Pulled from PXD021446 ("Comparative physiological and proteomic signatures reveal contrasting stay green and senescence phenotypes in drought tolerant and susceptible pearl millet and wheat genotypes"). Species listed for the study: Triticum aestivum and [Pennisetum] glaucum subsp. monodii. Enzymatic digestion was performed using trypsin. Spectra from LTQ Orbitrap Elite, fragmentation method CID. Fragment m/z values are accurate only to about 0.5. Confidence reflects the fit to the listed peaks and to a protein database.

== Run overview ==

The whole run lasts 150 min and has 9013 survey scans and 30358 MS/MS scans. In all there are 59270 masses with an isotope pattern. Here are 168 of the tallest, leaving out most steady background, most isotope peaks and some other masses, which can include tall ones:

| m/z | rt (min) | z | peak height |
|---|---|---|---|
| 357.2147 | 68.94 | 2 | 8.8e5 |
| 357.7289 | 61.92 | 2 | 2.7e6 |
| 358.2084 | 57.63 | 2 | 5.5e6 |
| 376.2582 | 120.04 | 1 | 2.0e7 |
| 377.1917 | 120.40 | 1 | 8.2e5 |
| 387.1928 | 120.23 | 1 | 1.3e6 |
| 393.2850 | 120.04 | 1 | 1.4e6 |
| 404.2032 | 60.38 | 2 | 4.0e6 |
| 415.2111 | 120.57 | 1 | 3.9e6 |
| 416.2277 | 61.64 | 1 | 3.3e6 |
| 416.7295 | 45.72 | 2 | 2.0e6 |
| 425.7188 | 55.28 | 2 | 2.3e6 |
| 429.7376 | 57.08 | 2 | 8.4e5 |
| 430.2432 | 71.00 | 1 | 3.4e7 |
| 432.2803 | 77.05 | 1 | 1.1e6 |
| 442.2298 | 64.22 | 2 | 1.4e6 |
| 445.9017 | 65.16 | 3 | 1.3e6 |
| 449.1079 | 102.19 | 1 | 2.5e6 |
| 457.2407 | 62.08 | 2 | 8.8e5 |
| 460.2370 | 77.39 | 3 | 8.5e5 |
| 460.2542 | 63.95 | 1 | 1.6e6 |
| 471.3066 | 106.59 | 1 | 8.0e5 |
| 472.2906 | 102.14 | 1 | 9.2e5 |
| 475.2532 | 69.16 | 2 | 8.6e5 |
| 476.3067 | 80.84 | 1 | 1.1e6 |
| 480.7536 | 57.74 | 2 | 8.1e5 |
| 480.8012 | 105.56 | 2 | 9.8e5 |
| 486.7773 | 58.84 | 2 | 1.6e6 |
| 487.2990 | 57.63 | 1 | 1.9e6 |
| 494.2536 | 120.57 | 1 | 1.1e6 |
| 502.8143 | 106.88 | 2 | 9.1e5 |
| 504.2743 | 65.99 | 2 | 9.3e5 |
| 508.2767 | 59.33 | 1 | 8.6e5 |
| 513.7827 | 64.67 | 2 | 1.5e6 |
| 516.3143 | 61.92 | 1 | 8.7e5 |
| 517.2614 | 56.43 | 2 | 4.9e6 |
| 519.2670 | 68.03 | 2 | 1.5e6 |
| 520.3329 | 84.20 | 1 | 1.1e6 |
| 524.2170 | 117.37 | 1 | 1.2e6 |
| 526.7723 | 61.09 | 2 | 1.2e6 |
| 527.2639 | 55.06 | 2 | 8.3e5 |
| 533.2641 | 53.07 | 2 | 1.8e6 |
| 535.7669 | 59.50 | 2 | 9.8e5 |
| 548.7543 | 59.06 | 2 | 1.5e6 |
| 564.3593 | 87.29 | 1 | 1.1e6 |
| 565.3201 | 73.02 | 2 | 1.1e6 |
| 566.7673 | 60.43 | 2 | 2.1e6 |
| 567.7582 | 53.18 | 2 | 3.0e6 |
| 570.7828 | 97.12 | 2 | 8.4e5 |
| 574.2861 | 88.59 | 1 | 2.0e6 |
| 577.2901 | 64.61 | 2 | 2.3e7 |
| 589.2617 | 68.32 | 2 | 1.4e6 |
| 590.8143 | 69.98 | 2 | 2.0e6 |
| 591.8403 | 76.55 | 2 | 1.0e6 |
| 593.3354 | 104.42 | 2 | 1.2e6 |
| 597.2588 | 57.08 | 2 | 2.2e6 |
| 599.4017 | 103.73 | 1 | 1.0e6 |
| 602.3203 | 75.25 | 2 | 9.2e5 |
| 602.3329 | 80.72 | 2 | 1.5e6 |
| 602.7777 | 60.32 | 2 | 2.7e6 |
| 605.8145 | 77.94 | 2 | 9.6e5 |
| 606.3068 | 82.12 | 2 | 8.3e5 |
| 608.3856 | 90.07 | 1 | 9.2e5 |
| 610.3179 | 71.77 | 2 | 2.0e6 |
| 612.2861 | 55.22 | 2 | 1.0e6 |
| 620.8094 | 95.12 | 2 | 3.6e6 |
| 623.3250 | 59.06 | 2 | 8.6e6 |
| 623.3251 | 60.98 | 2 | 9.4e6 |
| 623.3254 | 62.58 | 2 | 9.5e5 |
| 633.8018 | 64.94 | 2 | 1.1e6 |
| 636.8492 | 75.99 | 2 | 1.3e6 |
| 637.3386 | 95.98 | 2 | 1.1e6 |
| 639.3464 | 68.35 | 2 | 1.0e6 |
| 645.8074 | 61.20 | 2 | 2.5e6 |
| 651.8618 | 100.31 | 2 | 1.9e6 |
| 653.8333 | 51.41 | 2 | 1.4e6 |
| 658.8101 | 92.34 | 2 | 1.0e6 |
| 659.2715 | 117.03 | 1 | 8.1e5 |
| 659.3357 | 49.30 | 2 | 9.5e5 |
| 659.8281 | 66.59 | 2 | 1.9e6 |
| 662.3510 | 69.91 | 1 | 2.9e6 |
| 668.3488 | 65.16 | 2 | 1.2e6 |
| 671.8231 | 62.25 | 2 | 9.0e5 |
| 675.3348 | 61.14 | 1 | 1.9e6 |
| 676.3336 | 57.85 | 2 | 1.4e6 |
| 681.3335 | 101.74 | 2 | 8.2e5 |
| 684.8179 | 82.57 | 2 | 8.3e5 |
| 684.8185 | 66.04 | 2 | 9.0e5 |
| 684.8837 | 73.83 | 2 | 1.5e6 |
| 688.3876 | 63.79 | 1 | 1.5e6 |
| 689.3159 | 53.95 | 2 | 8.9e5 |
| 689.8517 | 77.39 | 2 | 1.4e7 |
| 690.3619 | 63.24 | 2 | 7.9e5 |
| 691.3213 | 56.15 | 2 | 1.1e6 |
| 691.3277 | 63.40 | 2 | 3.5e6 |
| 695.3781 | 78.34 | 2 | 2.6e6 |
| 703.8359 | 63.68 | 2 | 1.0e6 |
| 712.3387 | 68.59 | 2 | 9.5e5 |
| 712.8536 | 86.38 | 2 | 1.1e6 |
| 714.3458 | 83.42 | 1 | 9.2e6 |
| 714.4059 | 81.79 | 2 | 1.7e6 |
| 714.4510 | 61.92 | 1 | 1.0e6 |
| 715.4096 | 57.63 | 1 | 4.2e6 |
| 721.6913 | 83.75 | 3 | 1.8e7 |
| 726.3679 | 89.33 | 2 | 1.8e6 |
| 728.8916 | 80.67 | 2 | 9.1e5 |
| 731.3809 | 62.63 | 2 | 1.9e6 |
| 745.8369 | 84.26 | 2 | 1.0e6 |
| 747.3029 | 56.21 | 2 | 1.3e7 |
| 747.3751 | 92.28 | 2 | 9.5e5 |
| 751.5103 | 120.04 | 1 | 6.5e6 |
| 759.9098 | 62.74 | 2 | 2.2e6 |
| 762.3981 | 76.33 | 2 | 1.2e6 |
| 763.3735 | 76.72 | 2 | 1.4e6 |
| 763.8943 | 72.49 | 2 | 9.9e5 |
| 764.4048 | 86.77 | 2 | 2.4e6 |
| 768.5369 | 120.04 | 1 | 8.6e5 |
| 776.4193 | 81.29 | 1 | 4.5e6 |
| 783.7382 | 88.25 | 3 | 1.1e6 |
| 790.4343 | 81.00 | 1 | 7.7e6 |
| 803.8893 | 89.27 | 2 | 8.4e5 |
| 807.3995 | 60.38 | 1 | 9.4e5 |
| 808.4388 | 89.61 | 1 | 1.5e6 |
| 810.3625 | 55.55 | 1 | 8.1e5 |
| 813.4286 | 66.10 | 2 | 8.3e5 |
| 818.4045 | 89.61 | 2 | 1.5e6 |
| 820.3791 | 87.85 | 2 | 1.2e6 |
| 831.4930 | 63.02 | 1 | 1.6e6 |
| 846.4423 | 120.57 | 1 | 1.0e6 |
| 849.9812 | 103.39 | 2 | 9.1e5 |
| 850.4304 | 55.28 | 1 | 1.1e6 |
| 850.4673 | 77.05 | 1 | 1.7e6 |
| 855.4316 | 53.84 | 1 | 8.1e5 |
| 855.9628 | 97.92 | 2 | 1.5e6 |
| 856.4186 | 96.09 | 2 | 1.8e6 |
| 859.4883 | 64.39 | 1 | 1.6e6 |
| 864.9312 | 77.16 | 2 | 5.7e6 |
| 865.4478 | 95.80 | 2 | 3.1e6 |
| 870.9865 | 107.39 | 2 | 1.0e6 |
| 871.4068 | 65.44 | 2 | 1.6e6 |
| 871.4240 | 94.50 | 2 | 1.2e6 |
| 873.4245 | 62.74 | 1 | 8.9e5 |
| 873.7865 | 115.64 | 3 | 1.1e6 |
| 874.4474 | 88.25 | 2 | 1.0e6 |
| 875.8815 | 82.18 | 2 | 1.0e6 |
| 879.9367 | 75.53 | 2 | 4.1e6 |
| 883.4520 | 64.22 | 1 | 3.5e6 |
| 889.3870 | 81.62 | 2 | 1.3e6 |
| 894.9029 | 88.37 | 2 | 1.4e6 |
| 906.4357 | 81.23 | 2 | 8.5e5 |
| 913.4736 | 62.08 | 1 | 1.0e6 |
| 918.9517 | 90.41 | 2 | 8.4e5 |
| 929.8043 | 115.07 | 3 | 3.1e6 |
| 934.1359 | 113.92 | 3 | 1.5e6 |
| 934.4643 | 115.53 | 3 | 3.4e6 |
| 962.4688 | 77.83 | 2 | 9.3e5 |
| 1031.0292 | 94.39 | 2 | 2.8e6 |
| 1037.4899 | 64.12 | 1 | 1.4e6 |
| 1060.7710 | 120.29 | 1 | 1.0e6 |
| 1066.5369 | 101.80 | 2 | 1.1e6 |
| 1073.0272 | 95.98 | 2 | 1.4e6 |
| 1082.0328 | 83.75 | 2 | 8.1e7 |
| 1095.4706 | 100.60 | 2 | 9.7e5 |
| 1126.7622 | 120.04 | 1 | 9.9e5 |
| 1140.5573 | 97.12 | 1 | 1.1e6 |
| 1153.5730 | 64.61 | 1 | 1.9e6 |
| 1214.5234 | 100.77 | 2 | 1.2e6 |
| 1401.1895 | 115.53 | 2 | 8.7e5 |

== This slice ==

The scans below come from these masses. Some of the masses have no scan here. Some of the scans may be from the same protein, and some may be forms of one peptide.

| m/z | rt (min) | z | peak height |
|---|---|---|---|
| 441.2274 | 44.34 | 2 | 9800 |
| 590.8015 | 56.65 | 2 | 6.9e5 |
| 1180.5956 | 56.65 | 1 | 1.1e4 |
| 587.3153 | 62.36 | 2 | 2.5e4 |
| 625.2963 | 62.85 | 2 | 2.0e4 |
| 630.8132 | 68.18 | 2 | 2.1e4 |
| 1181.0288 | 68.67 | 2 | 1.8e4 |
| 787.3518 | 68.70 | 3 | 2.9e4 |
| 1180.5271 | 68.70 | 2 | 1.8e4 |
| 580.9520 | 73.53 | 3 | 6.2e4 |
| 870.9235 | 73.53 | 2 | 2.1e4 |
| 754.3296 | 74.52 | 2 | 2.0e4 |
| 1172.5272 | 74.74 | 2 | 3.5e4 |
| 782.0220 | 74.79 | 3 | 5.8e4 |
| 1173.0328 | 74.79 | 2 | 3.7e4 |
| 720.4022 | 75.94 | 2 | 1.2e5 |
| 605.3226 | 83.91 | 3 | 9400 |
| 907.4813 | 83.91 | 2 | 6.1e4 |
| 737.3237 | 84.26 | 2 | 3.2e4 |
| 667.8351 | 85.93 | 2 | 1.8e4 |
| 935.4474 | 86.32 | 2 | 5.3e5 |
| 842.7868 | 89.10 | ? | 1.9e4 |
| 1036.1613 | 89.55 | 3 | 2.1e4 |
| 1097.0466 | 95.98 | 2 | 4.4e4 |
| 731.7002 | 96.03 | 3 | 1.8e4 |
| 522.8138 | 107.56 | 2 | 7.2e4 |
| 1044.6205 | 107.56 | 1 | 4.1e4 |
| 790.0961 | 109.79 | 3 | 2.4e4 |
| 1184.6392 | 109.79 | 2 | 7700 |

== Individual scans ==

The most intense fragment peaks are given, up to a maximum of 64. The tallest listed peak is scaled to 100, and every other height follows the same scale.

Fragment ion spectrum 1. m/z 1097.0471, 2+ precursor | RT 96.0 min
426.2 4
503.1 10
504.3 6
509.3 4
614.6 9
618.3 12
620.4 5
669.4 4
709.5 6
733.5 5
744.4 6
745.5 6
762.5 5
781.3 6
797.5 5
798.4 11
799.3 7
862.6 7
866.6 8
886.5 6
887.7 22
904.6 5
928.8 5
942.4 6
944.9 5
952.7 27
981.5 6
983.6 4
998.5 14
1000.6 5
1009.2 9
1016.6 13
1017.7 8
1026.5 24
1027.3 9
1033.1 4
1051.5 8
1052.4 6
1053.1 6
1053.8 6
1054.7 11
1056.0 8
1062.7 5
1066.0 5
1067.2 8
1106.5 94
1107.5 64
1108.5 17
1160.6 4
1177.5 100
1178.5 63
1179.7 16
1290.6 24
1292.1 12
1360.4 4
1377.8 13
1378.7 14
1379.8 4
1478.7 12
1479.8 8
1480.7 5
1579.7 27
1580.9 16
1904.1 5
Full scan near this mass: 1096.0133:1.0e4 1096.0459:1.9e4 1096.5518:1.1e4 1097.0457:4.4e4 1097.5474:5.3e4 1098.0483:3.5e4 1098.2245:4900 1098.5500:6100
What each peak is: 503.1 y4, 618.3 y5, 1009.2 y8, 1106.5 y9, 1177.5 y10, 1290.6 y11, 1377.8 y12, 1478.7 y13, 1579.7 y14, 952.7 y17++, 1026.5 y18++, 1016.6 b10, 1160.6 y10-NH3, 798.4 b8-H2O, 886.5 b9-NH3, 998.5 b10-H2O, 1017.7 b10 isotope, 1107.5 y9 isotope, 1178.5 y10 isotope, 1479.8 y13 isotope, 1580.9 y14 isotope
Leading candidate: AAFPNITTSIAPFEDDTVQR (confidence 0.99)
Protein: GH18 domain-containing protein (CFC21_012566, A0A9R1DQF6, Triticum aestivum)

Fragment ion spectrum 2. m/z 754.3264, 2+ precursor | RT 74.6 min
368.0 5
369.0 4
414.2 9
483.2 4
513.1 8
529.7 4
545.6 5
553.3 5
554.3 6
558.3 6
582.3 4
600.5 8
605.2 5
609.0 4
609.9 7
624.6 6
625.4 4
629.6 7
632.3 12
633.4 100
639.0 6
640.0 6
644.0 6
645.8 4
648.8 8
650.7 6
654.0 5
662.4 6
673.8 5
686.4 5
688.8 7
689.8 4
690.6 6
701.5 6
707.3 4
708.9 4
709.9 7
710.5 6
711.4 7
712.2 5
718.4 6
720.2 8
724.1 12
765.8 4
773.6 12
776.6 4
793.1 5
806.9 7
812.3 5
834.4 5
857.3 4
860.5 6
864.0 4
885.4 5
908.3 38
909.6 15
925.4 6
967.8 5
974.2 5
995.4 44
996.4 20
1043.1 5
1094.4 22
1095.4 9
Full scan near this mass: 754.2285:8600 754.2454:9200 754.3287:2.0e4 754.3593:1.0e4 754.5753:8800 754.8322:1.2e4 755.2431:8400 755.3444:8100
What each peak is: 724.1 y6, 908.3 y8, 995.4 y9, 1094.4 y10, 414.2 b5, 513.1 b6, 707.3 y6-NH3, 582.3 b7-H2O, 996.4 y9 isotope, 1095.4 y10 isotope
Leading candidate: AGADVVSPSDMMDGR (confidence 0.98)
Protein: Delta-aminolevulinic acid dehydratase (LOC100859960, A0A3B6TVJ5, Triticum aestivum)

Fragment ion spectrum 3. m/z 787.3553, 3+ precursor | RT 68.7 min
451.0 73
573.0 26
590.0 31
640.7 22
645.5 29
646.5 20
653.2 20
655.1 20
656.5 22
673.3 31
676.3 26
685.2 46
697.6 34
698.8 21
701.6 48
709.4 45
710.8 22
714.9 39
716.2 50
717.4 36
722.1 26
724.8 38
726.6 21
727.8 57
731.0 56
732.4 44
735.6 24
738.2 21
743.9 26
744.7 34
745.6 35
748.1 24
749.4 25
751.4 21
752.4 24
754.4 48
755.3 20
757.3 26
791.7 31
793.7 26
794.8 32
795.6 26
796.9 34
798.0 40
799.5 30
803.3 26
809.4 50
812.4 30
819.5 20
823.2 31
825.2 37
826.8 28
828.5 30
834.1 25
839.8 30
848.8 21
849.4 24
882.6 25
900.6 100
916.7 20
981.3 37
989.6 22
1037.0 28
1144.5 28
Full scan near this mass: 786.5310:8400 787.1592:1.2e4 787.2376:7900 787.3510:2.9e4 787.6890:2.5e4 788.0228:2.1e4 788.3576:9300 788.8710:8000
What each peak is: 716.2 y6, 803.3 y7, 981.3 b8, 1144.5 b9, 673.3 b11++, 731.0 b12++, 823.2 b14++, 849.4 b15-H2O++
Leading candidate: VLSQQM(ox)DYYSNDPSADQINR (confidence 0.90)
Protein: V-SNARE coiled-coil homology domain-containing protein (CFC21_096365, A0A9R1MYI5, Triticum aestivum)

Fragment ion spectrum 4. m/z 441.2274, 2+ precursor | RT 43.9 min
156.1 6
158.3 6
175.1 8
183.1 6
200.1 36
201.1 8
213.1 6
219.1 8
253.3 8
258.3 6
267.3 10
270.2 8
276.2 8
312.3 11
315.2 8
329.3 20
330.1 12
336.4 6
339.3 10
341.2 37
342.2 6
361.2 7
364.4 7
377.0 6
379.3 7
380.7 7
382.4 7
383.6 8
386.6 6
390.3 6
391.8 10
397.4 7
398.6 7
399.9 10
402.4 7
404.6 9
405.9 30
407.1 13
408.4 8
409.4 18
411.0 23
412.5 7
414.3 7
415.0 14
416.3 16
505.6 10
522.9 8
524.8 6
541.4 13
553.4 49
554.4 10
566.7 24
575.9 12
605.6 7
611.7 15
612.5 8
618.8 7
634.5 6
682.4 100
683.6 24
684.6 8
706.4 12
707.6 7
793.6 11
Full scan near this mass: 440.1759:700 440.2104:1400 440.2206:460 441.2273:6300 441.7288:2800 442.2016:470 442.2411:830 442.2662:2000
What each peak is: 156.1 y1, 270.2 y2, 341.2 y3, 553.4 y5, 682.4 y6, 405.9 y7++, 200.1 b2, 329.3 b3, 541.4 b5, 183.1 b2-NH3, 312.3 b3-NH3, 414.3 a4, 554.4 y5 isotope, 683.6 y6 isotope
Leading candidate: AQEIVANH (confidence 0.85)
Protein: GH18 domain-containing protein (CFC21_012566, A0A9R1DQF6, Triticum aestivum)

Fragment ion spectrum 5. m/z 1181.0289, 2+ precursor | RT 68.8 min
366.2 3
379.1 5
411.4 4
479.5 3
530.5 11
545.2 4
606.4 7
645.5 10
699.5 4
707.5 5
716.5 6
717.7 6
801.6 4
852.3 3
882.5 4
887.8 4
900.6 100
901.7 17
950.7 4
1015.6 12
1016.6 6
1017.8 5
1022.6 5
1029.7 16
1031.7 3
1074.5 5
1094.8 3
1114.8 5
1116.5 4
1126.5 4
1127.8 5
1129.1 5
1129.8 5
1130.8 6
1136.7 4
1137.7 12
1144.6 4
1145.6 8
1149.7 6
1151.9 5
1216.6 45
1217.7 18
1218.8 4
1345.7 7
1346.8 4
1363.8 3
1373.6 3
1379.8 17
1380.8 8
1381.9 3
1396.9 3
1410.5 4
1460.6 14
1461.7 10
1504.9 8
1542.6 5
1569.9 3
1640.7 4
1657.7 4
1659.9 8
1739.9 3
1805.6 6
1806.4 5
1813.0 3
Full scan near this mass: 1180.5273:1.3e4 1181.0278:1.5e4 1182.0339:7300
What each peak is: 530.5 y4, 645.5 y5, 716.5 y6, 900.6 y8, 1015.6 y9, 1129.8 y10, 1216.6 y11, 1379.8 y12, 1144.6 b9, 1345.7 b11, 1460.6 b12, 699.5 y6-NH3, 1640.7 y14-NH3, 411.4 b4-NH3, 801.6 b7-NH3, 1813.0 b16-H2O, 901.7 y8 isotope, 1016.6 y9 isotope, 1217.7 y11 isotope, 1346.8 b11 isotope, 1380.8 y12 isotope, 1461.7 b12 isotope
Leading candidate: VLSQQM(ox)DYYSNDPSADQINR at M+1 (confidence 0.99)
Protein: V-SNARE coiled-coil homology domain-containing protein (CFC21_096365, A0A9R1MYI5, Triticum aestivum)

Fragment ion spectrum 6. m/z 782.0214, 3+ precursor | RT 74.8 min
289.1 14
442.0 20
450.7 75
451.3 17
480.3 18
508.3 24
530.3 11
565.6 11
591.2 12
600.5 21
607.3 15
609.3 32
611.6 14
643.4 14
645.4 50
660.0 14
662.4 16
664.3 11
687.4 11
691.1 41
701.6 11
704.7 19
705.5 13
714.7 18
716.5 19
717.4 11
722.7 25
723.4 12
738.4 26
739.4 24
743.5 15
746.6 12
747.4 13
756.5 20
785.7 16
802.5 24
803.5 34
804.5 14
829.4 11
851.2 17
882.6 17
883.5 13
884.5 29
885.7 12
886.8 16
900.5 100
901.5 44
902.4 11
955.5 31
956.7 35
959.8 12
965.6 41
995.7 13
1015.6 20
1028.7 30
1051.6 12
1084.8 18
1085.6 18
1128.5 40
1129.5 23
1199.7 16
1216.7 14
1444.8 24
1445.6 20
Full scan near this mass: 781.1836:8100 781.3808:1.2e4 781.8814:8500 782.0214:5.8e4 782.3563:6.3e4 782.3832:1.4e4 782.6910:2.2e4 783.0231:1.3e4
Relative to scan 3, this peptide measures about 16.00 Da lighter. Shared peaks include scan 3's y6 and y7. Shifted by that mass: that scan's b8 to 965.6, b9 to 1128.5.
What each peak is: 289.1 y2, 645.4 y5, 716.5 y6, 803.5 y7, 900.5 y8, 1015.6 y9, 508.3 y9++, 565.6 y10++, 1216.7 y11, 609.3 y11++, 829.4 y14++, 687.4 b6, 802.5 b7, 965.6 b8, 1128.5 b9, 1444.8 b12, 1028.7 b18++, 717.4 y6 isotope, 804.5 y7 isotope, 901.5 y8 isotope, 1129.5 b9 isotope
Leading candidate: VLSQQMDYYSNDPSADQINR (confidence 0.99)
Protein: V-SNARE coiled-coil homology domain-containing protein (CFC21_096365, A0A9R1MYI5, Triticum aestivum)

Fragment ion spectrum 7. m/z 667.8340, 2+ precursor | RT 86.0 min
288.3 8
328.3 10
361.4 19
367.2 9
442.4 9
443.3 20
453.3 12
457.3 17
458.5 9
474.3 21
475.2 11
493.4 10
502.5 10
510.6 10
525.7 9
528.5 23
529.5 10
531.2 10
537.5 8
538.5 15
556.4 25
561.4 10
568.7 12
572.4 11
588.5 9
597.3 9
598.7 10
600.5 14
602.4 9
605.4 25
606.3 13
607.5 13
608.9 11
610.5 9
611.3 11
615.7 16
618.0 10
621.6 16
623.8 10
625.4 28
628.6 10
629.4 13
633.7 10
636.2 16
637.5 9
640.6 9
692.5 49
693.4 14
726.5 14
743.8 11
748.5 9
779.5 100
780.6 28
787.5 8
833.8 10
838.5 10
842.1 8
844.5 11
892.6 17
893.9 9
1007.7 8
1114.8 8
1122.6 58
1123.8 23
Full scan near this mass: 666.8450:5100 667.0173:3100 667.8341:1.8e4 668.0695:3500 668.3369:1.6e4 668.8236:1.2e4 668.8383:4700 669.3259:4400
What each peak is: 361.4 y3, 474.3 y4, 605.4 y5, 692.5 y6, 779.5 y7, 892.6 y8, 1007.7 y9, 1122.6 y10, 328.3 b3, 443.3 b4, 556.4 b5, 625.4 b6-H2O, 606.3 y5 isotope, 693.4 y6 isotope, 780.6 y7 isotope
Leading candidate: LVDDISSMIADR (confidence 0.99)
Protein: t-SNARE coiled-coil homology domain-containing protein (LOC123102345, A0A3B6MLN0, Triticum aestivum)

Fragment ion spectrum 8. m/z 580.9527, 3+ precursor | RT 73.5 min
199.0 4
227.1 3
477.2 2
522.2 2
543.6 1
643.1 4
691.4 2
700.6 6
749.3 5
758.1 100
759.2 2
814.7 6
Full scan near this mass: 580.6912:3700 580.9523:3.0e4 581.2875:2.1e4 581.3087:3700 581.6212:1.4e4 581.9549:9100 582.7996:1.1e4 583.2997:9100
What each peak is: 477.2 y4, 691.4 y6, 643.1 y11++, 700.6 y12++, 758.1 y13++, 227.1 b2, 199.0 a2
Leading candidate: LIDDLEDHVDVTNSR (confidence 0.99)
Protein: t-SNARE coiled-coil homology domain-containing protein (LOC123102345, A0A3B6MLN0, Triticum aestivum)

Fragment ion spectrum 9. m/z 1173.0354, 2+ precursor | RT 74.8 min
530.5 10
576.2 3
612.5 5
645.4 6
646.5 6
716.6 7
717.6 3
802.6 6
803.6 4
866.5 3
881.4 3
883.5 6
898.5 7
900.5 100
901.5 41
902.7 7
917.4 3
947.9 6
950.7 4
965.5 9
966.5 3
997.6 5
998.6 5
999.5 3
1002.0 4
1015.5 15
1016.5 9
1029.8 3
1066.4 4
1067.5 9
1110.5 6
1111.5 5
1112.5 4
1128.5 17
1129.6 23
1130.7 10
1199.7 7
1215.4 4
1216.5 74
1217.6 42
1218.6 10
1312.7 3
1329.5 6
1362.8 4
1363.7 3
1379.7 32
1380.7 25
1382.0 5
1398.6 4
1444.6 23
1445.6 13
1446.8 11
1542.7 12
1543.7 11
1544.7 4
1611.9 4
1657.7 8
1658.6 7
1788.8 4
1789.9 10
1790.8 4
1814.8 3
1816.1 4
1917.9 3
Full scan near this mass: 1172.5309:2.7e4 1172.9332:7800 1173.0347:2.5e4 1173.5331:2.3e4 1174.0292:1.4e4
What each peak is: 530.5 y4, 645.4 y5, 900.5 y8, 1015.5 y9, 1129.6 y10, 1216.5 y11, 1379.7 y12, 1542.7 y13, 1657.7 y14, 1788.8 y15, 1066.4 y18++, 965.5 b8, 1128.5 b9, 1215.4 b10, 1329.5 b11, 1444.6 b12, 1814.8 b16, 883.5 y8-NH3, 997.6 y9-H2O, 1110.5 b9-H2O, 901.5 y8 isotope, 966.5 b8 isotope, 1016.5 y9 isotope, 1130.7 y10 isotope, 1217.6 y11 isotope, 1380.7 y12 isotope, 1445.6 b12 isotope, 1543.7 y13 isotope, 1658.6 y14 isotope
Leading candidate: VLSQQMDYYSNDPSADQINR at M+1 (confidence 0.99)
Protein: V-SNARE coiled-coil homology domain-containing protein (CFC21_096365, A0A9R1MYI5, Triticum aestivum)

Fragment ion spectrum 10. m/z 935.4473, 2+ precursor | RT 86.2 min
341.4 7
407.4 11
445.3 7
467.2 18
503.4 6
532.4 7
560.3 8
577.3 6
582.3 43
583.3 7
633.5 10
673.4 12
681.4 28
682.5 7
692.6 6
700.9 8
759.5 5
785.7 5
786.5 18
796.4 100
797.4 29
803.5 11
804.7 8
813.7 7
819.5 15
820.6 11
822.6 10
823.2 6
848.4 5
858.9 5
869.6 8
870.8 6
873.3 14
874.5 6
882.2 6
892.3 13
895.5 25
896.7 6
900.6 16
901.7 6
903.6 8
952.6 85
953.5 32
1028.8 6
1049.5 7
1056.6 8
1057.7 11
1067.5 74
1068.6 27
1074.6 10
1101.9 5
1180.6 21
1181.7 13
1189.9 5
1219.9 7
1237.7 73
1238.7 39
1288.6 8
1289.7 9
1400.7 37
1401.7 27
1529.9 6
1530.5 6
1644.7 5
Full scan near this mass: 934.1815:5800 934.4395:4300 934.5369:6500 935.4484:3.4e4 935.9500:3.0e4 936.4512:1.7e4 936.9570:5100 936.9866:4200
What each peak is: 467.2 y3, 582.3 y4, 681.4 y5, 796.4 y6, 895.5 y7, 952.6 y8, 1067.5 y9, 1180.6 y10, 1237.7 y11, 1400.7 y12, 700.9 y12++, 1529.9 y13, 822.6 y14++, 341.4 b3, 633.5 b5, 803.5 b7, 1074.6 b10, 1288.6 b12, 1049.5 y9-H2O, 673.4 b6-NH3, 786.5 b7-NH3, 900.6 b8-H2O, 1056.6 b10-H2O, 1057.7 b10-NH3, 583.3 y4 isotope, 682.5 y5 isotope, 797.4 y6 isotope, 896.7 y7 isotope, 901.7 b8-H2O isotope, 953.5 y8 isotope, 1068.6 y9 isotope, 1181.7 y10 isotope, 1238.7 y11 isotope, 1401.7 y12 isotope
Leading candidate: LINEYGLDGVDVDYER (confidence 0.99)
Protein: GH18 domain-containing protein (CFC21_012566, A0A9R1DQF6, Triticum aestivum)

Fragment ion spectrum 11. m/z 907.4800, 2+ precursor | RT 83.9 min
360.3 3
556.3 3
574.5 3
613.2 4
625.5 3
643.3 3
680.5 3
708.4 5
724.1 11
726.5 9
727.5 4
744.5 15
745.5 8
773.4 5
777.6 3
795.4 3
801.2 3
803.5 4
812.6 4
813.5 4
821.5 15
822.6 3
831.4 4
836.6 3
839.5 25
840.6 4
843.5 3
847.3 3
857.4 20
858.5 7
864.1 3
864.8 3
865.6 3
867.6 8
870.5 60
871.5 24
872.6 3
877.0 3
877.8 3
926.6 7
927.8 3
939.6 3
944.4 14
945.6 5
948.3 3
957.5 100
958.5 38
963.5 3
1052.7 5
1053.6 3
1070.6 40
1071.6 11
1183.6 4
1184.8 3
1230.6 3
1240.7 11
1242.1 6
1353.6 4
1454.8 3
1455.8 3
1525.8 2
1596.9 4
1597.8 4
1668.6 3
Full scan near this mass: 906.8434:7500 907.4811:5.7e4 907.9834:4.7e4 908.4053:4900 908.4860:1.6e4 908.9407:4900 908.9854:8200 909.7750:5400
What each peak is: 360.3 y4, 773.4 y8, 870.5 y9, 957.5 y10, 1070.6 y11, 1183.6 y12, 1240.7 y13, 744.5 b7, 857.4 b8, 944.4 b9, 1454.8 b14, 1525.8 b15, 1596.9 b16, 939.6 y10-H2O, 1052.7 y11-H2O, 556.3 b5-H2O, 613.2 b6-H2O, 726.5 b7-H2O, 839.5 b8-H2O, 926.6 b9-H2O, 727.5 b7-H2O isotope, 745.5 b7 isotope, 840.6 b8-H2O isotope, 858.5 b8 isotope, 871.5 y9 isotope, 927.8 b9-H2O isotope, 945.6 b9 isotope, 958.5 y10 isotope, 1071.6 y11 isotope, 1455.8 b14 isotope, 1597.8 b16 isotope
Leading candidate: TTEELGLLSPDQGIAAAK (confidence 0.99)
Protein: GH18 domain-containing protein (CFC21_012566, A0A9R1DQF6, Triticum aestivum)

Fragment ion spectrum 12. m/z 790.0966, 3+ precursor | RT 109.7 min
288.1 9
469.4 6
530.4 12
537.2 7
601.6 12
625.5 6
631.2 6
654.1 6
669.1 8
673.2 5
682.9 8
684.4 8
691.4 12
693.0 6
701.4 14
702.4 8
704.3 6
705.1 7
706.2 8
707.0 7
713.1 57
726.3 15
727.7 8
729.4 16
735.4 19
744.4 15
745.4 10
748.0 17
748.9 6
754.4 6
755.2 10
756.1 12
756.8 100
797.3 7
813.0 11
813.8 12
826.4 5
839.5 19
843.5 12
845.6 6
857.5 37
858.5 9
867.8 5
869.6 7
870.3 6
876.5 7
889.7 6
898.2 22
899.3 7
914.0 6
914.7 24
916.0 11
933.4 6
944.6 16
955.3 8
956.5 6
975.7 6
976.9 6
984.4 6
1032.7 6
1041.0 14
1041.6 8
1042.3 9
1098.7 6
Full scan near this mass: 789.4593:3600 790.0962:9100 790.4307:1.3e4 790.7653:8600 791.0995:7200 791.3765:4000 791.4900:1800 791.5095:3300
Relative to scan 11, the neutral mass is about 554.32 Da heavier. Recurring here: scan 11's b7, b8 and b9. Moved by the same mass: that scan's y4 to 914.7 (y8 here).
What each peak is: 288.1 y2, 530.4 y4, 701.4 y5, 843.5 y7, 914.7 y8, 713.1 y13++, 813.0 y15++, 869.6 y16++, 898.2 y17++, 744.4 b7, 857.5 b8, 944.6 b9, 1041.6 b10, 984.4 b19++, 1041.0 b20++, 684.4 y5-NH3, 726.3 b7-H2O, 839.5 b8-H2O, 756.8 y14++ or y21+++, 702.4 y5 isotope, 858.5 b8 isotope
Leading candidate: TTEELGLLSPDQGIAAAK(carb)ELLR (confidence 0.90)
Protein: GH18 domain-containing protein (CFC21_012566, A0A9R1DQF6, Triticum aestivum)

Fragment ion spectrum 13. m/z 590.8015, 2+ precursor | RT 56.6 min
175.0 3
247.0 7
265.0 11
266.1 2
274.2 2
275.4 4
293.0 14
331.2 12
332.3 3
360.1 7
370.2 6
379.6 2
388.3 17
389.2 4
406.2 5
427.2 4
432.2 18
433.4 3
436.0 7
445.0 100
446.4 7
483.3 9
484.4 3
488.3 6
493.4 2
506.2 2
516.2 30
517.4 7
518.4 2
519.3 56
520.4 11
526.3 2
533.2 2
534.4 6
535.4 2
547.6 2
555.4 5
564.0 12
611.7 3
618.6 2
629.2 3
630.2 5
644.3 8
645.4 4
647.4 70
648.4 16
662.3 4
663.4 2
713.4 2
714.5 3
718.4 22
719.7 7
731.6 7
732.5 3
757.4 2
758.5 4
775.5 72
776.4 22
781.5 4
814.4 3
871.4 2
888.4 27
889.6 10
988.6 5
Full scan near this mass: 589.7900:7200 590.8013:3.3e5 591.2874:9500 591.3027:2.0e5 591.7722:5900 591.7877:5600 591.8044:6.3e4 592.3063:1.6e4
What each peak is: 175.0 y1, 274.2 y2, 331.2 y3, 432.2 y4, 519.3 y5, 647.4 y6, 718.4 y7, 775.5 y8, 888.4 y9, 445.0 y9++, 526.3 y10++, 293.0 b2, 406.2 b3, 662.3 b6, 629.2 y6-H2O, 630.2 y6-NH3, 757.4 y8-H2O, 516.2 b5-H2O, 644.3 b6-H2O, 265.0 a2, 506.2 a5, 388.3 b3-H2O or y8++, 433.4 y4 isotope, 517.4 b5-H2O isotope, 520.4 y5 isotope, 648.4 y6 isotope, 776.4 y8 isotope, 889.6 y9 isotope
Leading candidate: EYLGAQSTGVR (confidence 0.99)
Protein: GH18 domain-containing protein (CFC21_012566, A0A9R1DQF6, Triticum aestivum)

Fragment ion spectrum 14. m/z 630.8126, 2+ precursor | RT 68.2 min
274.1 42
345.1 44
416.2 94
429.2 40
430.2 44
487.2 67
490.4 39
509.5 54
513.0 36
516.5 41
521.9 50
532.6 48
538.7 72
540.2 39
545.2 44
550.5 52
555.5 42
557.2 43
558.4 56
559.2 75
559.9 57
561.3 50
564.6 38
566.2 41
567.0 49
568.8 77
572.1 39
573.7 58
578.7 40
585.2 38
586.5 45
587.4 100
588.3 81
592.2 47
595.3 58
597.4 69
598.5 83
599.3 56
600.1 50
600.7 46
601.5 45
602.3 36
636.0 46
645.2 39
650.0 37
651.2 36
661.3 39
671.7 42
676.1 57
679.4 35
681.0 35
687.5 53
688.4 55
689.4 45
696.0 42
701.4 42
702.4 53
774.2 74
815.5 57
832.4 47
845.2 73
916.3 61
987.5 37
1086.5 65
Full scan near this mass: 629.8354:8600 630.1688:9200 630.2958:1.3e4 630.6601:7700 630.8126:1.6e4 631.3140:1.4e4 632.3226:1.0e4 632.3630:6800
What each peak is: 274.1 y2, 345.1 y3, 416.2 y4, 487.2 y5, 558.4 y6, 687.5 y7, 815.5 y8, 516.5 y10++, 559.9 y11++, 774.2 b7, 845.2 b8, 916.3 b9, 987.5 b10, 1086.5 b11
Leading candidate: (carb)-VSSEQEAAAAVR (confidence 0.90)
Protein: Delta-aminolevulinic acid dehydratase (LOC100859960, A0A3B6TVJ5, Triticum aestivum)

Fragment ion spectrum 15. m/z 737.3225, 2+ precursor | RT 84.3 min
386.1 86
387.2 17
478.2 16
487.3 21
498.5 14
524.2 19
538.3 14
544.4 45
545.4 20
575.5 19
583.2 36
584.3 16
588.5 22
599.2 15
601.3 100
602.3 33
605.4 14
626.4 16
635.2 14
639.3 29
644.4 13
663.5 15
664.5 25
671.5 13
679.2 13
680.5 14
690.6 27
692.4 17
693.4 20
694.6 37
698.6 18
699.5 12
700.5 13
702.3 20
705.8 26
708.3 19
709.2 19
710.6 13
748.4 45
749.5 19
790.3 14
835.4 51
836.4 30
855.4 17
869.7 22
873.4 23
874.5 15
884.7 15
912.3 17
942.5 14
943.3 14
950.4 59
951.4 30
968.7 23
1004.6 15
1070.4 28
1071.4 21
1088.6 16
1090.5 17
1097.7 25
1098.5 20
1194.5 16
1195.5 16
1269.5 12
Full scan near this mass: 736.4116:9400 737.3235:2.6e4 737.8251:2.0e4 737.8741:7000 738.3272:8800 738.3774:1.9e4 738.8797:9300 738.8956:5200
What each peak is: 386.1 y3, 487.3 y4, 544.4 y5, 601.3 y6, 748.4 y7, 835.4 y8, 950.4 y9, 1269.5 y12, 524.2 b5, 639.3 b6, 873.4 b8, 1194.5 y11-H2O, 708.3 b7-H2O, 855.4 b8-H2O, 912.3 b9-H2O, 1070.4 b11-H2O, 387.2 y3 isotope, 545.4 y5 isotope, 602.3 y6 isotope, 749.5 y7 isotope, 836.4 y8 isotope, 874.5 b8 isotope, 951.4 y9 isotope, 1071.4 b11-H2O isotope
Leading candidate: GFGDFDSFGGTPNR (confidence 0.99)
Protein: RNA helicase (CAMPLR22A2D_LOCUS2504, A0A9R1ETA4, Triticum aestivum)

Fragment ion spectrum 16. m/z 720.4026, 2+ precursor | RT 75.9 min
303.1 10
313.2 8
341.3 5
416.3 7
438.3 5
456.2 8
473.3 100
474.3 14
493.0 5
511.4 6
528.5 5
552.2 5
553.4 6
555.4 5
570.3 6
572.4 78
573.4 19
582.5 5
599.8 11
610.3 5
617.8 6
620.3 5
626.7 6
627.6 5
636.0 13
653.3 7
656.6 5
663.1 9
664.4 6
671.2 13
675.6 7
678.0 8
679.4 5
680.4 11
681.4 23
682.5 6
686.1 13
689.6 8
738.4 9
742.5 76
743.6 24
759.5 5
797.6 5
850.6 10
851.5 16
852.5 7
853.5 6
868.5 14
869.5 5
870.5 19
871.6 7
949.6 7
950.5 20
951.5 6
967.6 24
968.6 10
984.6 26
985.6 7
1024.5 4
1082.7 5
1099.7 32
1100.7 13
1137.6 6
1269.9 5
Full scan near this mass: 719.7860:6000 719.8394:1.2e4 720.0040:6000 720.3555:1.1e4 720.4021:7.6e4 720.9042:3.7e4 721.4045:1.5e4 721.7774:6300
What each peak is: 303.1 y2, 416.3 y3, 473.3 y4, 572.4 y5, 742.5 y7, 870.5 y8, 984.6 y9, 493.0 y9++, 1099.7 y10, 1269.9 y12, 671.2 y13++, 341.3 b4, 456.2 b5, 570.3 b6, 868.5 b9, 967.6 b10, 1024.5 b11, 1137.6 b12, 555.4 y5-NH3, 1082.7 y10-NH3, 438.3 b5-H2O, 553.4 b6-NH3, 680.4 b7-H2O, 681.4 b7-NH3, 738.4 b8-NH3, 850.6 b9-H2O, 851.5 b9-NH3, 949.6 b10-H2O, 950.5 b10-NH3, 474.3 y4 isotope, 573.4 y5 isotope, 682.5 b7-NH3 isotope, 743.6 y7 isotope, 852.5 b9-NH3 isotope, 869.5 b9 isotope, 871.6 y8 isotope, 951.5 b10-NH3 isotope, 968.6 b10 isotope, 985.6 y9 isotope, 1100.7 y10 isotope
Leading candidate: VAGLDNQGIVGLQR (confidence 0.99)
Protein: t-SNARE coiled-coil homology domain-containing protein (LOC123102345, A0A3B6MLN0, Triticum aestivum)

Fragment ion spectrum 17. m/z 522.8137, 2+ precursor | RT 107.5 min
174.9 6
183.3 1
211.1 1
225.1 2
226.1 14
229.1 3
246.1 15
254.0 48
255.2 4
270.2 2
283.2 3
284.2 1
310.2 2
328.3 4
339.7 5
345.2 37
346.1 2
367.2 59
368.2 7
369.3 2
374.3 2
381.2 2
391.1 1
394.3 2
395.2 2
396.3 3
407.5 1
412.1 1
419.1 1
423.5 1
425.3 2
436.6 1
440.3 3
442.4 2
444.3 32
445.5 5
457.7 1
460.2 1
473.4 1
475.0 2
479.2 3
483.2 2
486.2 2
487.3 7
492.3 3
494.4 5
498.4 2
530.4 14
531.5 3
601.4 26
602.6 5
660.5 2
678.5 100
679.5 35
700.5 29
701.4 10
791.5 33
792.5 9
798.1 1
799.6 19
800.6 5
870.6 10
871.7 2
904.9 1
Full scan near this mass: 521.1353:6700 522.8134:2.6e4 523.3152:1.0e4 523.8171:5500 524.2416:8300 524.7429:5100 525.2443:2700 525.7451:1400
What each peak is: 246.1 y2, 345.2 y3, 444.3 y4, 678.5 y6, 339.7 y6++, 791.5 y7, 396.3 y7++, 254.0 b2, 367.2 b3, 530.4 b4, 601.4 b5, 700.5 b6, 799.6 b7, 870.6 b8, 229.1 y2-NH3, 328.3 y3-NH3, 660.5 y6-H2O, 226.1 a2, 368.2 b3 isotope, 445.5 y4 isotope, 531.5 b4 isotope, 602.6 b5 isotope, 679.5 y6 isotope, 701.4 b6 isotope, 792.5 y7 isotope, 800.6 b7 isotope, 871.7 b8 isotope
Leading candidate: (carb)-PILYAVVAR (confidence 0.90)
Protein: V-SNARE coiled-coil homology domain-containing protein (CFC21_096365, A0A9R1MYI5, Triticum aestivum)

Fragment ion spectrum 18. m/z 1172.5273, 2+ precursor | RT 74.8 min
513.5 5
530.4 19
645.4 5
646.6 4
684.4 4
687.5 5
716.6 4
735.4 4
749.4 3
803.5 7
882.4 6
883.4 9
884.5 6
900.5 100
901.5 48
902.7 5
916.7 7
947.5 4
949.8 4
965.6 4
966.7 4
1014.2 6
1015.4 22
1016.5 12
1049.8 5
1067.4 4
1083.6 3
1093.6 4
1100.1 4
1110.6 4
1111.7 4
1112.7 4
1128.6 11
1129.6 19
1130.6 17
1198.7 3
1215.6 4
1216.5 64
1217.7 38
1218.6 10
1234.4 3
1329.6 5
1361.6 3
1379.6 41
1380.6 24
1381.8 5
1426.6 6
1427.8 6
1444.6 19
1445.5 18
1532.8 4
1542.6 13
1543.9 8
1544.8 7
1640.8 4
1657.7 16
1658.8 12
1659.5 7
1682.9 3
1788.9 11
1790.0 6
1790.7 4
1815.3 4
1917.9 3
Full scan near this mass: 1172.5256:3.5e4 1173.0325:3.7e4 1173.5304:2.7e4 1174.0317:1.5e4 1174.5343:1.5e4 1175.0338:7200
Same neutral mass as scan 6, in a different charge state and at about the same time. Recurring here: scan 6's b9, b12, y5, y6, y7, y8, y9 and y11.
What each peak is: 530.4 y4, 645.4 y5, 716.6 y6, 803.5 y7, 900.5 y8, 1015.4 y9, 1129.6 y10, 1216.5 y11, 1379.6 y12, 1542.6 y13, 1657.7 y14, 1788.9 y15, 687.5 b6, 965.6 b8, 1128.6 b9, 1215.6 b10, 1329.6 b11, 1444.6 b12, 882.4 y8-H2O, 883.4 y8-NH3, 1361.6 y12-H2O, 1640.8 y14-NH3, 947.5 b8-H2O, 1110.6 b9-H2O, 1426.6 b12-H2O, 1682.9 b15-NH3, 884.5 y8-NH3 isotope, 901.5 y8 isotope, 1016.5 y9 isotope, 1130.6 y10 isotope, 1217.7 y11 isotope, 1380.6 y12 isotope, 1445.5 b12 isotope, 1658.8 y14 isotope, 1790.0 y15 isotope
Leading candidate: VLSQQMDYYSNDPSADQINR (confidence 0.99)
Protein: V-SNARE coiled-coil homology domain-containing protein (CFC21_096365, A0A9R1MYI5, Triticum aestivum)

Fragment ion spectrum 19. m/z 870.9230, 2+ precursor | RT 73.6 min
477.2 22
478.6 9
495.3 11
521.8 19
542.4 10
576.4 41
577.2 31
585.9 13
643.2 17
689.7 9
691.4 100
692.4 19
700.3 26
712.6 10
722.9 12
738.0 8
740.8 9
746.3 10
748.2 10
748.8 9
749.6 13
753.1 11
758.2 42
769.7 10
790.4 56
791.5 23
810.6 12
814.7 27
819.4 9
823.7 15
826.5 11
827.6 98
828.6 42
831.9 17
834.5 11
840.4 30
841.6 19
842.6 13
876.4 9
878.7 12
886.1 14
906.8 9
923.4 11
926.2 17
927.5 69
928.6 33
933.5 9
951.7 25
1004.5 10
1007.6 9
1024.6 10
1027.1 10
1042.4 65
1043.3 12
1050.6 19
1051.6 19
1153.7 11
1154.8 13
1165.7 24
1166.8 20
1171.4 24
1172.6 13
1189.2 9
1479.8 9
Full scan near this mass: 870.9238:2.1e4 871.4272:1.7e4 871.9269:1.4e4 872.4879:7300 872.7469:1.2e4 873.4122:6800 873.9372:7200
Same neutral mass as scan 8, at another charge and at about the same time. The peaks in common include that scan's y4, y6 and y13++.
What each peak is: 477.2 y4, 576.4 y5, 691.4 y6, 790.4 y7, 927.5 y8, 1042.4 y9, 521.8 y9++, 1171.4 y10, 758.2 y13++, 1050.6 b9, 1165.7 b10, 1479.8 b13, 1024.6 y9-H2O, 933.5 b8-H2O, 542.4 a5, 814.7 y14++ or b7, 692.4 y6 isotope, 791.5 y7 isotope, 928.6 y8 isotope, 1043.3 y9 isotope, 1166.8 b10 isotope
Leading candidate: LIDDLEDHVDVTNSR (confidence 0.99)
Protein: t-SNARE coiled-coil homology domain-containing protein (LOC123102345, A0A3B6MLN0, Triticum aestivum)

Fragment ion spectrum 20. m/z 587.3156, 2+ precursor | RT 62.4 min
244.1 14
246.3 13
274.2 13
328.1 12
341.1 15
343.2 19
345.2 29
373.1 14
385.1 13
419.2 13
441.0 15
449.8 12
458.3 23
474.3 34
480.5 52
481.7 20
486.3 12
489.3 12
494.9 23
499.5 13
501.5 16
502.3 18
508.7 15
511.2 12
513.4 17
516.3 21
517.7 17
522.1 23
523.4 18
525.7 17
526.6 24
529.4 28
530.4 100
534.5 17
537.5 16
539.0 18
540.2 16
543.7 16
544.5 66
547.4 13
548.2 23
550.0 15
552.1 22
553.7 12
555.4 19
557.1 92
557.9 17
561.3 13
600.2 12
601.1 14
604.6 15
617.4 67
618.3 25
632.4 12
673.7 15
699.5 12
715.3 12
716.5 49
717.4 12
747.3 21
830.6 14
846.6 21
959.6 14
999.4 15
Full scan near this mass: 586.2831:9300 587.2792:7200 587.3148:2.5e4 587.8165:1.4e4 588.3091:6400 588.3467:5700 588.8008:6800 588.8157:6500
What each peak is: 523.4 y11++, 244.1 b3, 530.4 b7, 617.4 b8, 345.2 b4 or y3, 618.3 b8 isotope
Leading candidate: GADTGAGSLVLGR (confidence 0.45); NETIDKVAQR (confidence 0.20)
Different peptides fit this precursor.
Protein: Peptidase A1 domain-containing protein (LOC123042740, A0A3B6CGJ1, Triticum aestivum), if the peptide is right

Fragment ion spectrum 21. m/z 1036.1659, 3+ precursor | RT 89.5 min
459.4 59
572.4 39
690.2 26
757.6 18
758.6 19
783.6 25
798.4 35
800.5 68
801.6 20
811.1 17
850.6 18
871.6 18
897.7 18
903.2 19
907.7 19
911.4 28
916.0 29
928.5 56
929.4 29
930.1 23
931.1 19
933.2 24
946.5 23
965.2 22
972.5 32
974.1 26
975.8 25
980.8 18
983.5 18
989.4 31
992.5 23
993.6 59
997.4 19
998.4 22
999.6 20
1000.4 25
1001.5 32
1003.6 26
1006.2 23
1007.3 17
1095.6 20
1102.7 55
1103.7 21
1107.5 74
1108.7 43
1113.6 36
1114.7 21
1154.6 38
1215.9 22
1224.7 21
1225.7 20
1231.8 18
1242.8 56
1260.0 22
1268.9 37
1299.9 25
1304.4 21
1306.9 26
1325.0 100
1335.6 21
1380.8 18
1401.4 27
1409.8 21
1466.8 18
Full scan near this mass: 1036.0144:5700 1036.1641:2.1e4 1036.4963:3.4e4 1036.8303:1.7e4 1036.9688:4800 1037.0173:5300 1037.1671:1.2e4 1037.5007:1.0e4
What each peak is: 459.4 y5, 572.4 y6, 800.5 y8, 871.6 y9, 928.5 y10, 1102.7 y12, 1231.8 y13, 690.2 y14++, 933.2 y19++, 997.4 y20++, 1000.4 b8, 1113.6 b9, 1325.0 b24++, 1409.8 b26++, 983.5 b8-NH3, 1095.6 b9-H2O, 1224.7 b10-H2O, 798.4 b14-H2O++, 1466.8 b28++ or b13-H2O, 801.6 y8 isotope, 929.4 y10 isotope, 1103.7 y12 isotope, 1114.7 b9 isotope, 1225.7 b10-H2O isotope
Leading candidate: EIETYHNLLEGGQEDFESSGAGK(carb)IGLGGR (confidence 0.90)
Protein: Keratin, type I cytoskeletal 9 (KRT9, P35527, Homo sapiens) (or a close relative), a common contaminant

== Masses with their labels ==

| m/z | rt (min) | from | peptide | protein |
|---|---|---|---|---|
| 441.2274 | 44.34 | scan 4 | AQEIVANH | GH18 domain-containing protein (A0A9R1DQF6) |
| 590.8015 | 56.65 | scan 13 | EYLGAQSTGVR | GH18 domain-containing protein (A0A9R1DQF6) |
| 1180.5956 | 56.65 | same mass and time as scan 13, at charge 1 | EYLGAQSTGVR | GH18 domain-containing protein (A0A9R1DQF6) |
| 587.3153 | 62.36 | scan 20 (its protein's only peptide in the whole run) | GADTGAGSLVLGR (only a guess) | Peptidase A1 domain-containing protein (A0A3B6CGJ1), if the peptide is right (rests on one peptide) |
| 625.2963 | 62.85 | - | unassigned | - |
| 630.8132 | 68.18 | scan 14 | (carb)-VSSEQEAAAAVR | Delta-aminolevulinic acid dehydratase (A0A3B6TVJ5) |
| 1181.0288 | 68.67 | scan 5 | VLSQQM(ox)DYYSNDPSADQINR at M+1 | V-SNARE coiled-coil homology domain-containing protein (A0A9R1MYI5) |
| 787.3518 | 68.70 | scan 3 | VLSQQM(ox)DYYSNDPSADQINR | V-SNARE coiled-coil homology domain-containing protein (A0A9R1MYI5) |
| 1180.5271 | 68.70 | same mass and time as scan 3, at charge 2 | VLSQQM(ox)DYYSNDPSADQINR | V-SNARE coiled-coil homology domain-containing protein (A0A9R1MYI5) |
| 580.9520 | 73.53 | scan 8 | LIDDLEDHVDVTNSR | t-SNARE coiled-coil homology domain-containing protein (A0A3B6MLN0) |
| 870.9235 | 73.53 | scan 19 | LIDDLEDHVDVTNSR | t-SNARE coiled-coil homology domain-containing protein (A0A3B6MLN0) |
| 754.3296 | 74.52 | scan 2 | AGADVVSPSDMMDGR | Delta-aminolevulinic acid dehydratase (A0A3B6TVJ5) |
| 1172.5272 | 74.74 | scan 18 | VLSQQMDYYSNDPSADQINR | V-SNARE coiled-coil homology domain-containing protein (A0A9R1MYI5) |
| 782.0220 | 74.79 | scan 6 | VLSQQMDYYSNDPSADQINR | V-SNARE coiled-coil homology domain-containing protein (A0A9R1MYI5) |
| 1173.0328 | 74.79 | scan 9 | VLSQQMDYYSNDPSADQINR at M+1 | V-SNARE coiled-coil homology domain-containing protein (A0A9R1MYI5) |
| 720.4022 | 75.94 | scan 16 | VAGLDNQGIVGLQR | t-SNARE coiled-coil homology domain-containing protein (A0A3B6MLN0) |
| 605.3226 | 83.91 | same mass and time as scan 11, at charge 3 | TTEELGLLSPDQGIAAAK | GH18 domain-containing protein (A0A9R1DQF6) |
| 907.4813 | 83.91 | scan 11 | TTEELGLLSPDQGIAAAK | GH18 domain-containing protein (A0A9R1DQF6) |
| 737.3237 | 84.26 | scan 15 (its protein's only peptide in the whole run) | GFGDFDSFGGTPNR | RNA helicase (A0A9R1ETA4) (rests on one peptide) |
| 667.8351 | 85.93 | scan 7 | LVDDISSMIADR | t-SNARE coiled-coil homology domain-containing protein (A0A3B6MLN0) |
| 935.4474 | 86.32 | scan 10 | LINEYGLDGVDVDYER | GH18 domain-containing protein (A0A9R1DQF6) |
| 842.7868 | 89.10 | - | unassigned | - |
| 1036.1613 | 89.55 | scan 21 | EIETYHNLLEGGQEDFESSGAGK(carb)IGLGGR | KRT9 of Homo sapiens (or a close relative), a contaminant |
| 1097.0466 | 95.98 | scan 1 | AAFPNITTSIAPFEDDTVQR | GH18 domain-containing protein (A0A9R1DQF6) |
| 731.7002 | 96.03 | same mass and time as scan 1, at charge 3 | AAFPNITTSIAPFEDDTVQR | GH18 domain-containing protein (A0A9R1DQF6) |
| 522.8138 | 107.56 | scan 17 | (carb)-PILYAVVAR | V-SNARE coiled-coil homology domain-containing protein (A0A9R1MYI5) |
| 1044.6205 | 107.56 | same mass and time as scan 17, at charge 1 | (carb)-PILYAVVAR | V-SNARE coiled-coil homology domain-containing protein (A0A9R1MYI5) |
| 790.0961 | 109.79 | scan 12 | TTEELGLLSPDQGIAAAK(carb)ELLR | GH18 domain-containing protein (A0A9R1DQF6) |
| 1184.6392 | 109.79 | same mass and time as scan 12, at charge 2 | TTEELGLLSPDQGIAAAK(carb)ELLR | GH18 domain-containing protein (A0A9R1DQF6) |

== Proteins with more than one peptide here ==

- Scans 1, 4, 10, 11, 12 and 13: 6 peptides of GH18 domain-containing protein (CFC21_012566, A0A9R1DQF6, Triticum aestivum). These scans cover residues 9-19, 119-134, 157-176, 233-254 and 282-289 of its 289 residues.
- Scans 2 and 14: 2 peptides of Delta-aminolevulinic acid dehydratase (LOC100859960, A0A3B6TVJ5, Triticum aestivum). These scans cover residues 46-57 and 264-278 of its 437 residues.
- Scans 3, 5, 6, 9, 17 and 18: 2 peptides of V-SNARE coiled-coil homology domain-containing protein (CFC21_096365, A0A9R1MYI5, Triticum aestivum). These scans cover residues 2-10 and 111-130 of its 221 residues.
- Scans 7, 8, 16 and 19: 3 peptides of t-SNARE coiled-coil homology domain-containing protein (LOC123102345, A0A3B6MLN0, Triticum aestivum). These scans cover residues 18-29, 123-136 and 173-187 of its 258 residues.